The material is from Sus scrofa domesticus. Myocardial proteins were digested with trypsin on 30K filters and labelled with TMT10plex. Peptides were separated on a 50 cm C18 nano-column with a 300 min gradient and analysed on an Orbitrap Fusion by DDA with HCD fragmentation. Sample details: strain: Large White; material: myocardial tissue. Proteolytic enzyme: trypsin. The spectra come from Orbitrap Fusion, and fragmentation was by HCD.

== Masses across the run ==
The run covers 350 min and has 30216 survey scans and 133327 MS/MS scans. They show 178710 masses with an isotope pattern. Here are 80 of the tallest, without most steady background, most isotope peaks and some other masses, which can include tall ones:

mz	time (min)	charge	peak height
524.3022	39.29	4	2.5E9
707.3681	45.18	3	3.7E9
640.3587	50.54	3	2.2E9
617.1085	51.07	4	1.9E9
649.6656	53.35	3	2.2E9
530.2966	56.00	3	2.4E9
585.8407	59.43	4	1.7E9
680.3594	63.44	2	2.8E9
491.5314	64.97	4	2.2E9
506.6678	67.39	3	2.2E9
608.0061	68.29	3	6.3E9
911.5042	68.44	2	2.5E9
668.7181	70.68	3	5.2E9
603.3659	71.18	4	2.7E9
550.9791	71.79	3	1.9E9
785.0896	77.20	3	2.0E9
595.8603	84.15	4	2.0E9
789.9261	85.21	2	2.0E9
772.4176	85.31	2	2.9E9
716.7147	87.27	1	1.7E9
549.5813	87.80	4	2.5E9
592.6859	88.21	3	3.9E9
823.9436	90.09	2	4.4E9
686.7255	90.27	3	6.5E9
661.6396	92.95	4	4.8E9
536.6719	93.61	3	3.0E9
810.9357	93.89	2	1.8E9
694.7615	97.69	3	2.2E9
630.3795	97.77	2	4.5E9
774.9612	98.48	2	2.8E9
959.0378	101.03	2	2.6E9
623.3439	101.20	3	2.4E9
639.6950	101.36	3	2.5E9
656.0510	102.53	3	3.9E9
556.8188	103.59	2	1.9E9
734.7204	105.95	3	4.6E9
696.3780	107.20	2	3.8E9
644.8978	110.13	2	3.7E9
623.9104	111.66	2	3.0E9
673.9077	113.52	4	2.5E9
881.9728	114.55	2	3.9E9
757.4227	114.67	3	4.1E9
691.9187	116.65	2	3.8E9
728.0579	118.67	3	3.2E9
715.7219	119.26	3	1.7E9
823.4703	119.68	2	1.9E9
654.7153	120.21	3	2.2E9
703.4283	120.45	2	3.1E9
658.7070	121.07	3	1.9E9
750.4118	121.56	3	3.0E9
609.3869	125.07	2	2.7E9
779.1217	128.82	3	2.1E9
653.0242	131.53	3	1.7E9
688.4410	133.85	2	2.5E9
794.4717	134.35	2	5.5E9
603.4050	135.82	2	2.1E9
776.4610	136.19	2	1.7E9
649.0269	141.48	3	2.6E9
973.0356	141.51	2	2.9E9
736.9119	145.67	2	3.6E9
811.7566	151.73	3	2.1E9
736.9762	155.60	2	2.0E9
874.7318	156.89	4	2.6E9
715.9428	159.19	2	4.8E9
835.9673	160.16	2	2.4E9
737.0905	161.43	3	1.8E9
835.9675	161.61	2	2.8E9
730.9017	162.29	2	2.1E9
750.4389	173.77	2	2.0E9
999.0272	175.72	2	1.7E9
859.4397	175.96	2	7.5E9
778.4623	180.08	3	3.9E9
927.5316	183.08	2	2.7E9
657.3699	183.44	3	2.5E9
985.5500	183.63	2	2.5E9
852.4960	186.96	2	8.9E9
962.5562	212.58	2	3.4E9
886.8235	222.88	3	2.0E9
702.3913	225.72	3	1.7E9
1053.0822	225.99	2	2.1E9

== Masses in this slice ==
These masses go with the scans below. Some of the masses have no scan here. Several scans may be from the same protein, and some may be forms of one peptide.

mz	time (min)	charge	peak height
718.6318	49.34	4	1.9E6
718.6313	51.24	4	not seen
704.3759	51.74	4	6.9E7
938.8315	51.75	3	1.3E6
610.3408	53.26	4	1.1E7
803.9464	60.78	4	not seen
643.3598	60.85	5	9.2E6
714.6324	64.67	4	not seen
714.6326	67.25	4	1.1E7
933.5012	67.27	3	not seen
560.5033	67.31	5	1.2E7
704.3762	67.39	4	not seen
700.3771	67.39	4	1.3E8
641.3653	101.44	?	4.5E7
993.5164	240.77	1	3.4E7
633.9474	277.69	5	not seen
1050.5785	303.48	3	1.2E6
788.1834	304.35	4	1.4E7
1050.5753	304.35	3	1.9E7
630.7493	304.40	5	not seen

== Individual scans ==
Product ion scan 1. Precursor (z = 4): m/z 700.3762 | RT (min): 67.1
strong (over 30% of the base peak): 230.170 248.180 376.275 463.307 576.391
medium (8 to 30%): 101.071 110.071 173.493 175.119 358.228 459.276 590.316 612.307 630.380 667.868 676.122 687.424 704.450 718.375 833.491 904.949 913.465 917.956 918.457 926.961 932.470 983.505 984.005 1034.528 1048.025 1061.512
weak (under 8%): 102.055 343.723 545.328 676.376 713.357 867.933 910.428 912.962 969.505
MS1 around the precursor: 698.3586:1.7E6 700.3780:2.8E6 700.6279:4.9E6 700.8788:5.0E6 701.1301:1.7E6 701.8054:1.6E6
Peak labels: y1 (376.275) | y2 (463.307) | y3 (576.391) | y4 (704.450) | y5 (833.491) | b1 (358.228) | b2 (459.276) | b3 (590.316) | b4 (718.375) | b6 (932.470) | b7 (1061.512) | b10²⁺ (713.357) | b14²⁺ (926.961) | b15²⁺ (983.505) | b16²⁺ (1048.025) | y4-NH3 (687.424) | y4-H2O²⁺ (343.723) | b13-NH3²⁺ (867.933) | b14-H2O²⁺ (917.956) | Imm-Q (101.071) | Imm-E (102.055) | Imm-H (110.071) | whole tag (230.170) | b14-H2O²⁺ isotope (918.457) | b15²⁺ isotope (984.005)
Likeliest peptide: [TMT6plex]-QTMQVDEHARPQTTLEQLSK[TMT6plex] (confidence 99%)
From: Acetyl-CoA acyltransferase 2 (ACAA2, A0A8D0NUH5)

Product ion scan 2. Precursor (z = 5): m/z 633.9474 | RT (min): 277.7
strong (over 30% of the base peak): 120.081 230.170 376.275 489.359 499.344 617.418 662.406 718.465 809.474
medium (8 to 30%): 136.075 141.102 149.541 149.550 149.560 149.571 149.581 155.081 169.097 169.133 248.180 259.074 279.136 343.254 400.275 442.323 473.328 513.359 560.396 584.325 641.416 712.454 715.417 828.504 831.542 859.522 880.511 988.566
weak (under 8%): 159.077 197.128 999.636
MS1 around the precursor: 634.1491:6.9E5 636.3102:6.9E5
Peak labels: y1 (376.275) | y2 (489.359) | y3 (560.396) | y4 (617.418) | y5 (718.465) | y6 (831.542) | y8 (999.636) | b1 (343.254) | b2 (442.323) | b3 (499.344) | b4 (662.406) | b5 (809.474) | b6 (880.511) | internal PA-CO (141.102) | internal GP (155.081) | internal AS (159.077) | internal PA (169.097) | internal PV-CO (169.133) | internal PV (197.128) | Imm-F (120.081) | Imm-Y (136.075) | whole tag (230.170)
Likeliest peptide: [TMT6plex]-IVGYFASGC[Carbamidomethyl]DPSIM[Oxidation]GIGPVPAITGALK[TMT6plex] (confidence 99%)
From: Acetyl-CoA acyltransferase 2 (ACAA2, A0A8D0NUH5)

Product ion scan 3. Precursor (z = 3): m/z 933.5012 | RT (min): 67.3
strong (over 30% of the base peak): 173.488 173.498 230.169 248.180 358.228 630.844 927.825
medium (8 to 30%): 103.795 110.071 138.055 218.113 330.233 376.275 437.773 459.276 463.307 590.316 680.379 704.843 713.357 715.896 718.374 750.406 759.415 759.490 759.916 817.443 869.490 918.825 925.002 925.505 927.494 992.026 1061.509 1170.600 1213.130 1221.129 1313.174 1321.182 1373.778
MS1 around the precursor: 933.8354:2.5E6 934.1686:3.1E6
The same neutral mass as scan 1, at another charge and at about the same time. Recurring here: scan 1's b1, b2, b3, b4, b7, b10²⁺, y1 and y2.
Peak labels: y1 (376.275) | y2 (463.307) | y10 (1373.778) | y13²⁺ (869.490) | y18²⁺ (1170.600) | y19²⁺ (1221.129) | b1 (358.228) | b2 (459.276) | b3 (590.316) | b4 (718.374) | b5 (817.443) | b7 (1061.509) | b10²⁺ (713.357) | y14-H2O²⁺ (925.002) | y14-NH3²⁺ (925.505) | b10-NH3²⁺ (704.843) | a1 (330.233) | prec-H2O³⁺ (927.494) | prec-NH3³⁺ (927.825) | Imm-H (110.071) | whole tag (230.169)
Likeliest peptide: [TMT6plex]-QTMQVDEHARPQTTLEQLSK[TMT6plex] (confidence 90%)
From: Acetyl-CoA acyltransferase 2 (ACAA2, A0A8D0NUH5)

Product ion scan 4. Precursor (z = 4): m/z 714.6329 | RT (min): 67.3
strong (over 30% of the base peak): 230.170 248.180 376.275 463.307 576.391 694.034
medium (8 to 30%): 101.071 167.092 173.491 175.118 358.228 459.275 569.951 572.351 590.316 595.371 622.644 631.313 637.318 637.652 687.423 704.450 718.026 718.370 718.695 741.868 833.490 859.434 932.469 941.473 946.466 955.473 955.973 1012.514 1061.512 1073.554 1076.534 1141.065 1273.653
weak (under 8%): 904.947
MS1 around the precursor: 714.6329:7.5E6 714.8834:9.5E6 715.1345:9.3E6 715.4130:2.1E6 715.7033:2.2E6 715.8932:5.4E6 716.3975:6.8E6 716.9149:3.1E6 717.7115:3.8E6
Relative to scan 3, this peptide measures about 57.02 Da heavier. Shared peaks include scan 3's b1, b2, b3, b4, b7, y1 and y2. Moved by the same mass, divided by the ion's charge: that scan's b10²⁺ to 741.868.
Peak labels: y1 (376.275) | y2 (463.307) | y3 (576.391) | y4 (704.450) | y5 (833.490) | b1 (358.228) | b2 (459.275) | b3 (590.316) | b4 (718.370) | b6 (932.469) | b7 (1061.512) | b10²⁺ (741.868) | b12³⁺ (569.951) | b13²⁺ (904.947) | b14²⁺ (955.473) | b14³⁺ (637.318) | b16²⁺ (1076.534) | b16³⁺ (718.026) | y4-NH3 (687.423) | b14-H2O²⁺ (946.466) | Imm-Q (101.071) | whole tag (230.170) | b14³⁺ isotope (637.652) | b14²⁺ isotope (955.973)
Likeliest peptide: [TMT6plex]-QTMQVDEH[Carbamidomethyl]ARPQTTLEQLSK[TMT6plex] (confidence 70%)
From: Acetyl-CoA acyltransferase 2 (ACAA2, A0A8D0NUH5), if the peptide is right

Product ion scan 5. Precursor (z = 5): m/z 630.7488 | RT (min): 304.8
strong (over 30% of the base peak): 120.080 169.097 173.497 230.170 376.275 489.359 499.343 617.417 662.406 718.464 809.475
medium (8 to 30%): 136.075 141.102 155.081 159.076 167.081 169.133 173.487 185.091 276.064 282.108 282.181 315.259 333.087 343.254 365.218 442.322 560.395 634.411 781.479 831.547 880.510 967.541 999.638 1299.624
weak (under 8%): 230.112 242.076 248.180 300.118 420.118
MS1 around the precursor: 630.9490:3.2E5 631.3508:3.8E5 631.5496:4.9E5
Relative to scan 2, this peptide measures about 15.99 Da lighter. The peaks in common include that scan's b6, y1, y2, y3, y4, y5, y6 and y8.
Peak labels: y1 (376.275) | y2 (489.359) | y3 (560.395) | y4 (617.417) | y5 (718.464) | y6 (831.547) | y8 (999.638) | b1 (343.254) | b2 (442.322) | b3 (499.343) | b4 (662.406) | b5 (809.475) | b6 (880.510) | b7 (967.541) | b10 (1299.624) | a1 (315.259) | a4 (634.411) | a5 (781.479) | internal PA-CO (141.102) | internal GP (155.081) | internal AS (159.076) | internal PS-H2O (167.081) | internal PA (169.097) | internal PS (185.091) | internal TGA (230.112) | internal C[Carbamidomethyl]D (276.064) | internal DPS-H2O (282.108) | internal PAI (282.181) | internal DPS (300.118) | internal GC[Carbamidomethyl]D (333.087) | internal PVPA (365.218) | internal SGC[Carbamidomethyl]D (420.118) | Imm-F (120.080) | Imm-Y (136.075) | whole tag (230.170)
Likeliest peptide: [TMT6plex]-IVGYFASGC[Carbamidomethyl]DPSIMGIGPVPAITGALK[TMT6plex] (confidence 99%)
From: Acetyl-CoA acyltransferase 2 (ACAA2, A0A8D0NUH5)

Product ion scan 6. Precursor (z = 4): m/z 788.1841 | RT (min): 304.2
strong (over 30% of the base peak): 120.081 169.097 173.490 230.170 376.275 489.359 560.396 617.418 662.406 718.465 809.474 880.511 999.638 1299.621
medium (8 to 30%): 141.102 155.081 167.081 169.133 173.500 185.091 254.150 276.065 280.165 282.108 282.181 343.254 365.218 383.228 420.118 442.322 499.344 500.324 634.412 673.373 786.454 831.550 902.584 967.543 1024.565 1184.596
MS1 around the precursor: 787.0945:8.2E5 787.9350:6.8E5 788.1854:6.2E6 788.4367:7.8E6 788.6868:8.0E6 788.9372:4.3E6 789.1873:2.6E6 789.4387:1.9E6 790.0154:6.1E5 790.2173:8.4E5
The same neutral mass as scan 5, at another charge. The peaks in common include that scan's b10, y1, y2, y3, y4, y5, y6 and y8.
Peak labels: y1 (376.275) | y2 (489.359) | y3 (560.396) | y4 (617.418) | y5 (718.465) | y6 (831.550) | y7 (902.584) | y8 (999.638) | y8²⁺ (500.324) | b1 (343.254) | b2 (442.322) | b3 (499.344) | b4 (662.406) | b5 (809.474) | b6 (880.511) | b7 (967.543) | b8 (1024.565) | b9 (1184.596) | b10 (1299.621) | a4 (634.412) | internal PA-CO (141.102) | internal GP (155.081) | internal PS-H2O (167.081) | internal PA (169.097) | internal PS (185.091) | internal GPV (254.150) | internal C[Carbamidomethyl]D (276.065) | internal PAI (282.181) | internal PVPA (365.218) | internal PAIT (383.228) | internal SGC[Carbamidomethyl]D (420.118) | Imm-F (120.081) | whole tag (230.170)
Likeliest peptide: [TMT6plex]-IVGYFASGC[Carbamidomethyl]DPSIMGIGPVPAITGALK[TMT6plex] (confidence 99%)
From: Acetyl-CoA acyltransferase 2 (ACAA2, A0A8D0NUH5)

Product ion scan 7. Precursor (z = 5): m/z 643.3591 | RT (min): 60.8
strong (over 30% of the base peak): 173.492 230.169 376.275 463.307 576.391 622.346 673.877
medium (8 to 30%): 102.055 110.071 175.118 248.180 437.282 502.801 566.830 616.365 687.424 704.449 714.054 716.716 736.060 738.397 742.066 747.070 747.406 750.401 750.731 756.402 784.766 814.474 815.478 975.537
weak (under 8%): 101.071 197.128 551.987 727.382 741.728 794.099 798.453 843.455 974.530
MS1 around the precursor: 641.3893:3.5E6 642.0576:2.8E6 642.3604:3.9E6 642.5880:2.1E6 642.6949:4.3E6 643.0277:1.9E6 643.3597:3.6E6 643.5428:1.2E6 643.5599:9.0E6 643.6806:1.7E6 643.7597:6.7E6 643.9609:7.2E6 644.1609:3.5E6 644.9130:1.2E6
Relative to scan 1, this peptide measures about 414.28 Da heavier. Shared peaks include that scan's y1, y2, y3 and y4.
Peak labels: y1 (376.275) | y2 (463.307) | y3 (576.391) | y4 (704.449) | b4²⁺ (437.282) | b5²⁺ (502.801) | b6²⁺ (566.830) | b7²⁺ (616.365) | b8²⁺ (673.877) | b9²⁺ (738.397) | b16³⁺ (756.402) | b17³⁺ (794.099) | y4-NH3 (687.424) | y5-H2O (815.478) | Imm-Q (101.071) | Imm-E (102.055) | Imm-H (110.071) | whole tag (230.169)
Likeliest peptide: [TMT6plex]-GK[TMT6plex]QTMQVDEHARPQTTLEQLSK[TMT6plex] (confidence 99%)
From: Acetyl-CoA acyltransferase 2 (ACAA2, A0A8D0NUH5)

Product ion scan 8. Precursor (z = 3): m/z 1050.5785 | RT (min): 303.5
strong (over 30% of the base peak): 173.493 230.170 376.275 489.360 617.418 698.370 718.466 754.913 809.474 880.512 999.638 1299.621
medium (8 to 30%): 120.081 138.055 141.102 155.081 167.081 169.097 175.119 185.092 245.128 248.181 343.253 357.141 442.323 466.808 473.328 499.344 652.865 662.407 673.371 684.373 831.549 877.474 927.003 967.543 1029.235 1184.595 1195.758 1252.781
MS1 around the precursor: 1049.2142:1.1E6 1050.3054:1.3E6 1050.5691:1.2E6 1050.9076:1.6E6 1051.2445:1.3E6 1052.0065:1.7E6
The same neutral mass as scan 5, at another charge. The peaks in common include that scan's b7, b10, y1, y2, y4, y5, y6 and y8.
Peak labels: y1 (376.275) | y2 (489.360) | y4 (617.418) | y5 (718.466) | y6 (831.549) | y8 (999.638) | y10 (1195.758) | y11 (1252.781) | b1 (343.253) | b2 (442.323) | b3 (499.344) | b4 (662.407) | b5 (809.474) | b6 (880.512) | b7 (967.543) | b9 (1184.595) | b10 (1299.621) | internal PA-CO (141.102) | internal GP (155.081) | internal PS-H2O (167.081) | internal PA (169.097) | internal PS (185.092) | Imm-F (120.081) | whole tag (230.170)
Likeliest peptide: [TMT6plex]-IVGYFASGC[Carbamidomethyl]DPSIMGIGPVPAITGALK[TMT6plex] (confidence 99%)
From: Acetyl-CoA acyltransferase 2 (ACAA2, A0A8D0NUH5)

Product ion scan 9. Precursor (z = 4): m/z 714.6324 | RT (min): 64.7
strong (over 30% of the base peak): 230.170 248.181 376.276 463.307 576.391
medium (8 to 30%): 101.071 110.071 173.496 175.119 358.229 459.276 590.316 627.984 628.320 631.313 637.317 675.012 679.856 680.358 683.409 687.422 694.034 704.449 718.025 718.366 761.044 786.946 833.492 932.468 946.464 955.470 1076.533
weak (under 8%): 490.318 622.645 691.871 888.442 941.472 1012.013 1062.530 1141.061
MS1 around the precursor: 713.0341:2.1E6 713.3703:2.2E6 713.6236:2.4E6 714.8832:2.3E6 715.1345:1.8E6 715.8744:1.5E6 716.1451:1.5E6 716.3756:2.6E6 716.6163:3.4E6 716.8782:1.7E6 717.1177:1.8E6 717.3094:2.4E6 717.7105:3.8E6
Compared with scan 3, this peptide measures about 57.02 Da heavier. Recurring here: that scan's b1, b2, b3, y1 and y2.
Peak labels: y1 (376.276) | y2 (463.307) | y3 (576.391) | y4 (704.449) | y5 (833.492) | y15³⁺ (680.358) | b1 (358.229) | b2 (459.276) | b3 (590.316) | b6 (932.468) | b14²⁺ (955.470) | b14³⁺ (637.317) | b15²⁺ (1012.013) | b15³⁺ (675.012) | b16²⁺ (1076.533) | b16³⁺ (718.025) | y4-NH3 (687.422) | b14-H2O²⁺ (946.464) | Imm-Q (101.071) | Imm-H (110.071) | whole tag (230.170) | b16³⁺ isotope (718.366)
Likeliest peptide: [TMT6plex]-QTMQVDEH[Carbamidomethyl]ARPQTTLEQLSK[TMT6plex] (confidence 70%)
From: Acetyl-CoA acyltransferase 2 (ACAA2, A0A8D0NUH5), if the peptide is right

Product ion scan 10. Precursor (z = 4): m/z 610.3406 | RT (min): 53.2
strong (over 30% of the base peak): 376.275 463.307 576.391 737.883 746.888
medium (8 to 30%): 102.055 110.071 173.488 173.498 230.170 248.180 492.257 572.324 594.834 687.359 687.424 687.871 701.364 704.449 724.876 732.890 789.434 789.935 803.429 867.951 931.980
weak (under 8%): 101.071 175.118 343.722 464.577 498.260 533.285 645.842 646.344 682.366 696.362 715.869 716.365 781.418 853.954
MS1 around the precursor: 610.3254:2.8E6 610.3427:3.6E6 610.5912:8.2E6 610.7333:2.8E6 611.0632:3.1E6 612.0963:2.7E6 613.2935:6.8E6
Relative to scan 1, this peptide measures about 360.14 Da lighter. The peaks in common include that scan's y1, y2, y3 and y4. Shifted by that mass, divided by the ion's charge: scan 1's b6 to 572.324 (b3 here), b7 to 701.364 (b4 here), b10²⁺ to 533.285 (b7²⁺ here), b14²⁺ to 746.888 (b11²⁺ here), b15²⁺ to 803.429 (b12²⁺ here).
Peak labels: y1 (376.275) | y2 (463.307) | y3 (576.391) | y4 (704.449) | b3 (572.324) | b4 (701.364) | b7²⁺ (533.285) | b9²⁺ (645.842) | b10²⁺ (696.362) | b10³⁺ (464.577) | b11²⁺ (746.888) | b11³⁺ (498.260) | b12²⁺ (803.429) | b13²⁺ (867.951) | b14²⁺ (931.980) | y4-NH3 (687.424) | y4-H2O²⁺ (343.722) | b10-H2O²⁺ (687.359) | b11-H2O²⁺ (737.883) | Imm-Q (101.071) | Imm-E (102.055) | Imm-H (110.071) | whole tag (230.170) | b9²⁺ isotope (646.344)
Likeliest peptide: [TMT6plex]-QVDEHARPQTTLEQLSK[TMT6plex] (confidence 99%)
From: Acetyl-CoA acyltransferase 2 (ACAA2, A0A8D0NUH5)

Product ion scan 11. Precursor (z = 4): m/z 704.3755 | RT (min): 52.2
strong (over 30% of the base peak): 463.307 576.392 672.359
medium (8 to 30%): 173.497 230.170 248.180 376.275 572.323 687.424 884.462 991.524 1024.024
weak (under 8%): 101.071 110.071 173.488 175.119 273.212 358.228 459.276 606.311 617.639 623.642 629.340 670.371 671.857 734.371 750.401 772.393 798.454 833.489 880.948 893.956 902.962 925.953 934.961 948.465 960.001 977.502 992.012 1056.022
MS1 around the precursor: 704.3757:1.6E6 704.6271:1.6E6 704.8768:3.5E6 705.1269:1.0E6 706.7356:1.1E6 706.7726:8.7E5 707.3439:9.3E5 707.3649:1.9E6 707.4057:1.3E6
Relative to scan 3, the neutral mass is about 15.99 Da heavier. Shared peaks include scan 3's b1, b2, y1 and y2. Moved by the same mass: that scan's b3 to 606.311, b4 to 734.371.
Peak labels: y1 (376.275) | y2 (463.307) | y3 (576.392) | y5 (833.489) | y15²⁺ (991.524) | b1 (358.228) | b2 (459.276) | b3 (606.311) | b4 (734.371) | b6 (948.465) | b14²⁺ (934.961) | b14³⁺ (623.642) | b16²⁺ (1056.022) | y4-NH3 (687.424) | b4-CH4SO (670.371) | b6-CH4SO (884.462) | b14-H2O²⁺ (925.953) | Imm-Q (101.071) | Imm-H (110.071) | whole tag (230.170)
Likeliest peptide: [TMT6plex]-QTM[Oxidation]QVDEHARPQTTLEQLSK[TMT6plex] (confidence 99%)
From: Acetyl-CoA acyltransferase 2 (ACAA2, A0A8D0NUH5)

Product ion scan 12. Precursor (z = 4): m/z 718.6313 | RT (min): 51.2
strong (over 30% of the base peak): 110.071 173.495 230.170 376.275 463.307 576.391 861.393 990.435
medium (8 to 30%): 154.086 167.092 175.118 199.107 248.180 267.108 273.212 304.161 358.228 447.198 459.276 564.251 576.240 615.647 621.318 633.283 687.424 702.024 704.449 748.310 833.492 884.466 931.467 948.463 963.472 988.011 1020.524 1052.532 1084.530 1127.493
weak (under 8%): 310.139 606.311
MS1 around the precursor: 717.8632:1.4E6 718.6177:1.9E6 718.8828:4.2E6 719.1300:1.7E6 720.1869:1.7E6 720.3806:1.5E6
Relative to scan 11, the neutral mass is about 57.02 Da heavier. Shared peaks include that scan's b1, b2, b3, b6, y1, y2, y3 and y5. Moved by the same mass, divided by the ion's charge: that scan's b14²⁺ to 963.472, b16²⁺ to 1084.530.
Peak labels: y1 (376.275) | y2 (463.307) | y3 (576.391) | y4 (704.449) | y5 (833.492) | b1 (358.228) | b2 (459.276) | b3 (606.311) | b6 (948.463) | b14²⁺ (963.472) | b16²⁺ (1084.530) | y4-NH3 (687.424) | b6-CH4SO (884.466) | Imm-H (110.071) | whole tag (230.170)
Likeliest peptide: [TMT6plex]-QTM[Oxidation]QVDEH[Carbamidomethyl]ARPQTTLEQLSK[TMT6plex] (confidence 65%)
From: Acetyl-CoA acyltransferase 2 (ACAA2, A0A8D0NUH5), if the peptide is right

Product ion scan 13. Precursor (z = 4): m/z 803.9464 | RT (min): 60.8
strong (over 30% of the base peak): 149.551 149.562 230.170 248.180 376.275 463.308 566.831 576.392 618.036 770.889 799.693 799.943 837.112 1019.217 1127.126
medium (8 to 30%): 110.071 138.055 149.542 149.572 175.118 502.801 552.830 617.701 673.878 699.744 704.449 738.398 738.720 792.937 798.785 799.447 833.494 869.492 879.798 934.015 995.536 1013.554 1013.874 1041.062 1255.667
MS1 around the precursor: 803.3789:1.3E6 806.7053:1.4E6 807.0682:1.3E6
The same neutral mass as scan 7, at another charge and at about the same time. Recurring here: that scan's b5²⁺, b6²⁺, b8²⁺, b9²⁺, y1, y2, y3 and y4.
Peak labels: y1 (376.275) | y2 (463.308) | y3 (576.392) | y4 (704.449) | y5 (833.494) | y13²⁺ (869.492) | y14²⁺ (934.015) | y16²⁺ (1041.062) | b5²⁺ (502.801) | b6²⁺ (566.831) | b8²⁺ (673.878) | b9²⁺ (738.398) | b18³⁺ (837.112) | b19³⁺ (879.798) | prec-H2O⁴⁺ (799.447) | prec-NH3⁴⁺ (799.693) | Imm-H (110.071) | whole tag (230.170) | prec-NH3⁴⁺ isotope (799.943)
Likeliest peptide: [TMT6plex]-GK[TMT6plex]QTMQVDEHARPQTTLEQLSK[TMT6plex] (confidence 90%)
From: Acetyl-CoA acyltransferase 2 (ACAA2, A0A8D0NUH5)

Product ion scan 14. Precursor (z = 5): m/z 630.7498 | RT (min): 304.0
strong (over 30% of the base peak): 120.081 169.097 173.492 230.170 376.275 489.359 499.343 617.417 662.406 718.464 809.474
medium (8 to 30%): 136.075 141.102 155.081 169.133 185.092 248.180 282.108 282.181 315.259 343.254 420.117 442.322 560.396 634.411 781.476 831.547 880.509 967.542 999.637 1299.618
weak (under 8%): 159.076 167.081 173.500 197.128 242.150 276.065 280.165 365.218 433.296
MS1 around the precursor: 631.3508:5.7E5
The same neutral mass as scan 8, at another charge and at about the same time. Recurring here: scan 8's b7, b10, y1, y2, y4, y5, y6 and y8.
Peak labels: y1 (376.275) | y2 (489.359) | y3 (560.396) | y4 (617.417) | y5 (718.464) | y6 (831.547) | y8 (999.637) | b1 (343.254) | b2 (442.322) | b3 (499.343) | b4 (662.406) | b5 (809.474) | b6 (880.509) | b7 (967.542) | b10 (1299.618) | a1 (315.259) | a4 (634.411) | a5 (781.476) | internal PA-CO (141.102) | internal GP (155.081) | internal AS (159.076) | internal PS-H2O (167.081) | internal PA (169.097) | internal PV-CO (169.133) | internal PS (185.092) | internal PV (197.128) | internal GAL (242.150) | internal C[Carbamidomethyl]D (276.065) | internal PAI (282.181) | internal PVPA (365.218) | internal SGC[Carbamidomethyl]D (420.117) | Imm-F (120.081) | Imm-Y (136.075) | whole tag (230.170)
Likeliest peptide: [TMT6plex]-IVGYFASGC[Carbamidomethyl]DPSIMGIGPVPAITGALK[TMT6plex] (confidence 99%)
From: Acetyl-CoA acyltransferase 2 (ACAA2, A0A8D0NUH5)

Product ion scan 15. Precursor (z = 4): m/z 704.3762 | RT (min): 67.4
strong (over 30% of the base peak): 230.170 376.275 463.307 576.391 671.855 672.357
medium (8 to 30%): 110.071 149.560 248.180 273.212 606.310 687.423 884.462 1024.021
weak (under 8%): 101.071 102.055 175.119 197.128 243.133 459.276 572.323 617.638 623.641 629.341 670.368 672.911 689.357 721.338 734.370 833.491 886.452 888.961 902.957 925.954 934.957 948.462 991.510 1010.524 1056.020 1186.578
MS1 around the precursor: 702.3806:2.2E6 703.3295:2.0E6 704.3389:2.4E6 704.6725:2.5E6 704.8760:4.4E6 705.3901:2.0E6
The same precursor as scan 11, but 15 min later. Shared peaks include scan 11's b6, b14²⁺, b14³⁺, b16²⁺, y1, y2, y3 and y5.
Peak labels: y1 (376.275) | y2 (463.307) | y3 (576.391) | y5 (833.491) | b2 (459.276) | b3 (606.310) | b4 (734.370) | b6 (948.462) | b14²⁺ (934.957) | b14³⁺ (623.641) | b16²⁺ (1056.020) | y4-NH3 (687.423) | b4-CH4SO (670.368) | b6-CH4SO (884.462) | b14-H2O²⁺ (925.954) | Imm-Q (101.071) | Imm-E (102.055) | Imm-H (110.071) | whole tag (230.170)
Likeliest peptide: [TMT6plex]-QTM[Oxidation]QVDEHARPQTTLEQLSK[TMT6plex] (confidence 99%)
From: Acetyl-CoA acyltransferase 2 (ACAA2, A0A8D0NUH5)

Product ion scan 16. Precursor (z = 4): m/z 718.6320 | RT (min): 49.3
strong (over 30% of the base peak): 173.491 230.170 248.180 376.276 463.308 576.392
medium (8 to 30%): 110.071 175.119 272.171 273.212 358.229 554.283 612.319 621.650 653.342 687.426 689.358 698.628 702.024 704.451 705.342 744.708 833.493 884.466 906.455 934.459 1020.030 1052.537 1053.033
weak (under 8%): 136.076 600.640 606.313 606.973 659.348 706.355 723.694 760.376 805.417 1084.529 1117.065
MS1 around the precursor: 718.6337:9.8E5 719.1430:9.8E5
Peak labels: y1 (376.276) | y2 (463.308) | y3 (576.392) | y4 (704.451) | y5 (833.493) | b1 (358.229) | b3 (606.313) | b16²⁺ (1084.529) | y4-NH3 (687.426) | b6-CH4SO (884.466) | Imm-H (110.071) | whole tag (230.170)
Likeliest peptide: [TMT6plex]-QTM[Oxidation]QVDEH[Carbamidomethyl]ARPQTTLEQLSK[TMT6plex] (confidence 40%)
From: Acetyl-CoA acyltransferase 2 (ACAA2, A0A8D0NUH5), if the peptide is right

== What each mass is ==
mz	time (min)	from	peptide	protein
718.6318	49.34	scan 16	[TMT6plex]-QTM[Oxidation]QVDEH[Carbamidomethyl]ARPQTTLEQLSK[TMT6plex] (only a guess)	ACAA2, if the peptide is right
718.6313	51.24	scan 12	[TMT6plex]-QTM[Oxidation]QVDEH[Carbamidomethyl]ARPQTTLEQLSK[TMT6plex] (uncertain)	ACAA2, if the peptide is right
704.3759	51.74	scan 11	[TMT6plex]-QTM[Oxidation]QVDEHARPQTTLEQLSK[TMT6plex]	ACAA2
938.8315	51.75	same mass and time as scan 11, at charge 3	[TMT6plex]-QTM[Oxidation]QVDEHARPQTTLEQLSK[TMT6plex]	ACAA2
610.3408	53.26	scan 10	[TMT6plex]-QVDEHARPQTTLEQLSK[TMT6plex]	ACAA2
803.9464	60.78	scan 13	[TMT6plex]-GK[TMT6plex]QTMQVDEHARPQTTLEQLSK[TMT6plex]	ACAA2
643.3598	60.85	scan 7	[TMT6plex]-GK[TMT6plex]QTMQVDEHARPQTTLEQLSK[TMT6plex]	ACAA2
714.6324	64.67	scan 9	[TMT6plex]-QTMQVDEH[Carbamidomethyl]ARPQTTLEQLSK[TMT6plex] (uncertain)	ACAA2, if the peptide is right
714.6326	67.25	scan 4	[TMT6plex]-QTMQVDEH[Carbamidomethyl]ARPQTTLEQLSK[TMT6plex] (uncertain)	ACAA2, if the peptide is right
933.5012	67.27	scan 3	[TMT6plex]-QTMQVDEHARPQTTLEQLSK[TMT6plex]	ACAA2
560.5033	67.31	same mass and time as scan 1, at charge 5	[TMT6plex]-QTMQVDEHARPQTTLEQLSK[TMT6plex]	ACAA2
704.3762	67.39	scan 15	[TMT6plex]-QTM[Oxidation]QVDEHARPQTTLEQLSK[TMT6plex]	ACAA2
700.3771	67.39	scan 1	[TMT6plex]-QTMQVDEHARPQTTLEQLSK[TMT6plex]	ACAA2
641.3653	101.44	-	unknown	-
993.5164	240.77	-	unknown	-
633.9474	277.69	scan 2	[TMT6plex]-IVGYFASGC[Carbamidomethyl]DPSIM[Oxidation]GIGPVPAITGALK[TMT6plex]	ACAA2
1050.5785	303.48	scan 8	[TMT6plex]-IVGYFASGC[Carbamidomethyl]DPSIMGIGPVPAITGALK[TMT6plex]	ACAA2
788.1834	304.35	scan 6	[TMT6plex]-IVGYFASGC[Carbamidomethyl]DPSIMGIGPVPAITGALK[TMT6plex]	ACAA2
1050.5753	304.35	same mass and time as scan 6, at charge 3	[TMT6plex]-IVGYFASGC[Carbamidomethyl]DPSIMGIGPVPAITGALK[TMT6plex]	ACAA2
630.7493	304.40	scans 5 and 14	[TMT6plex]-IVGYFASGC[Carbamidomethyl]DPSIMGIGPVPAITGALK[TMT6plex]	ACAA2

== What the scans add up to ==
- Scans 1, 2, 3, 5, 6, 7, 8, 10, 11, 13, 14 and 15: 4 peptides of Acetyl-CoA acyltransferase 2 (ACAA2, A0A8D0NUH5). These scans cover residues 213-234 and 279-305 of its 398 residues. Scans 4, 9, 12 and 16 may belong here too.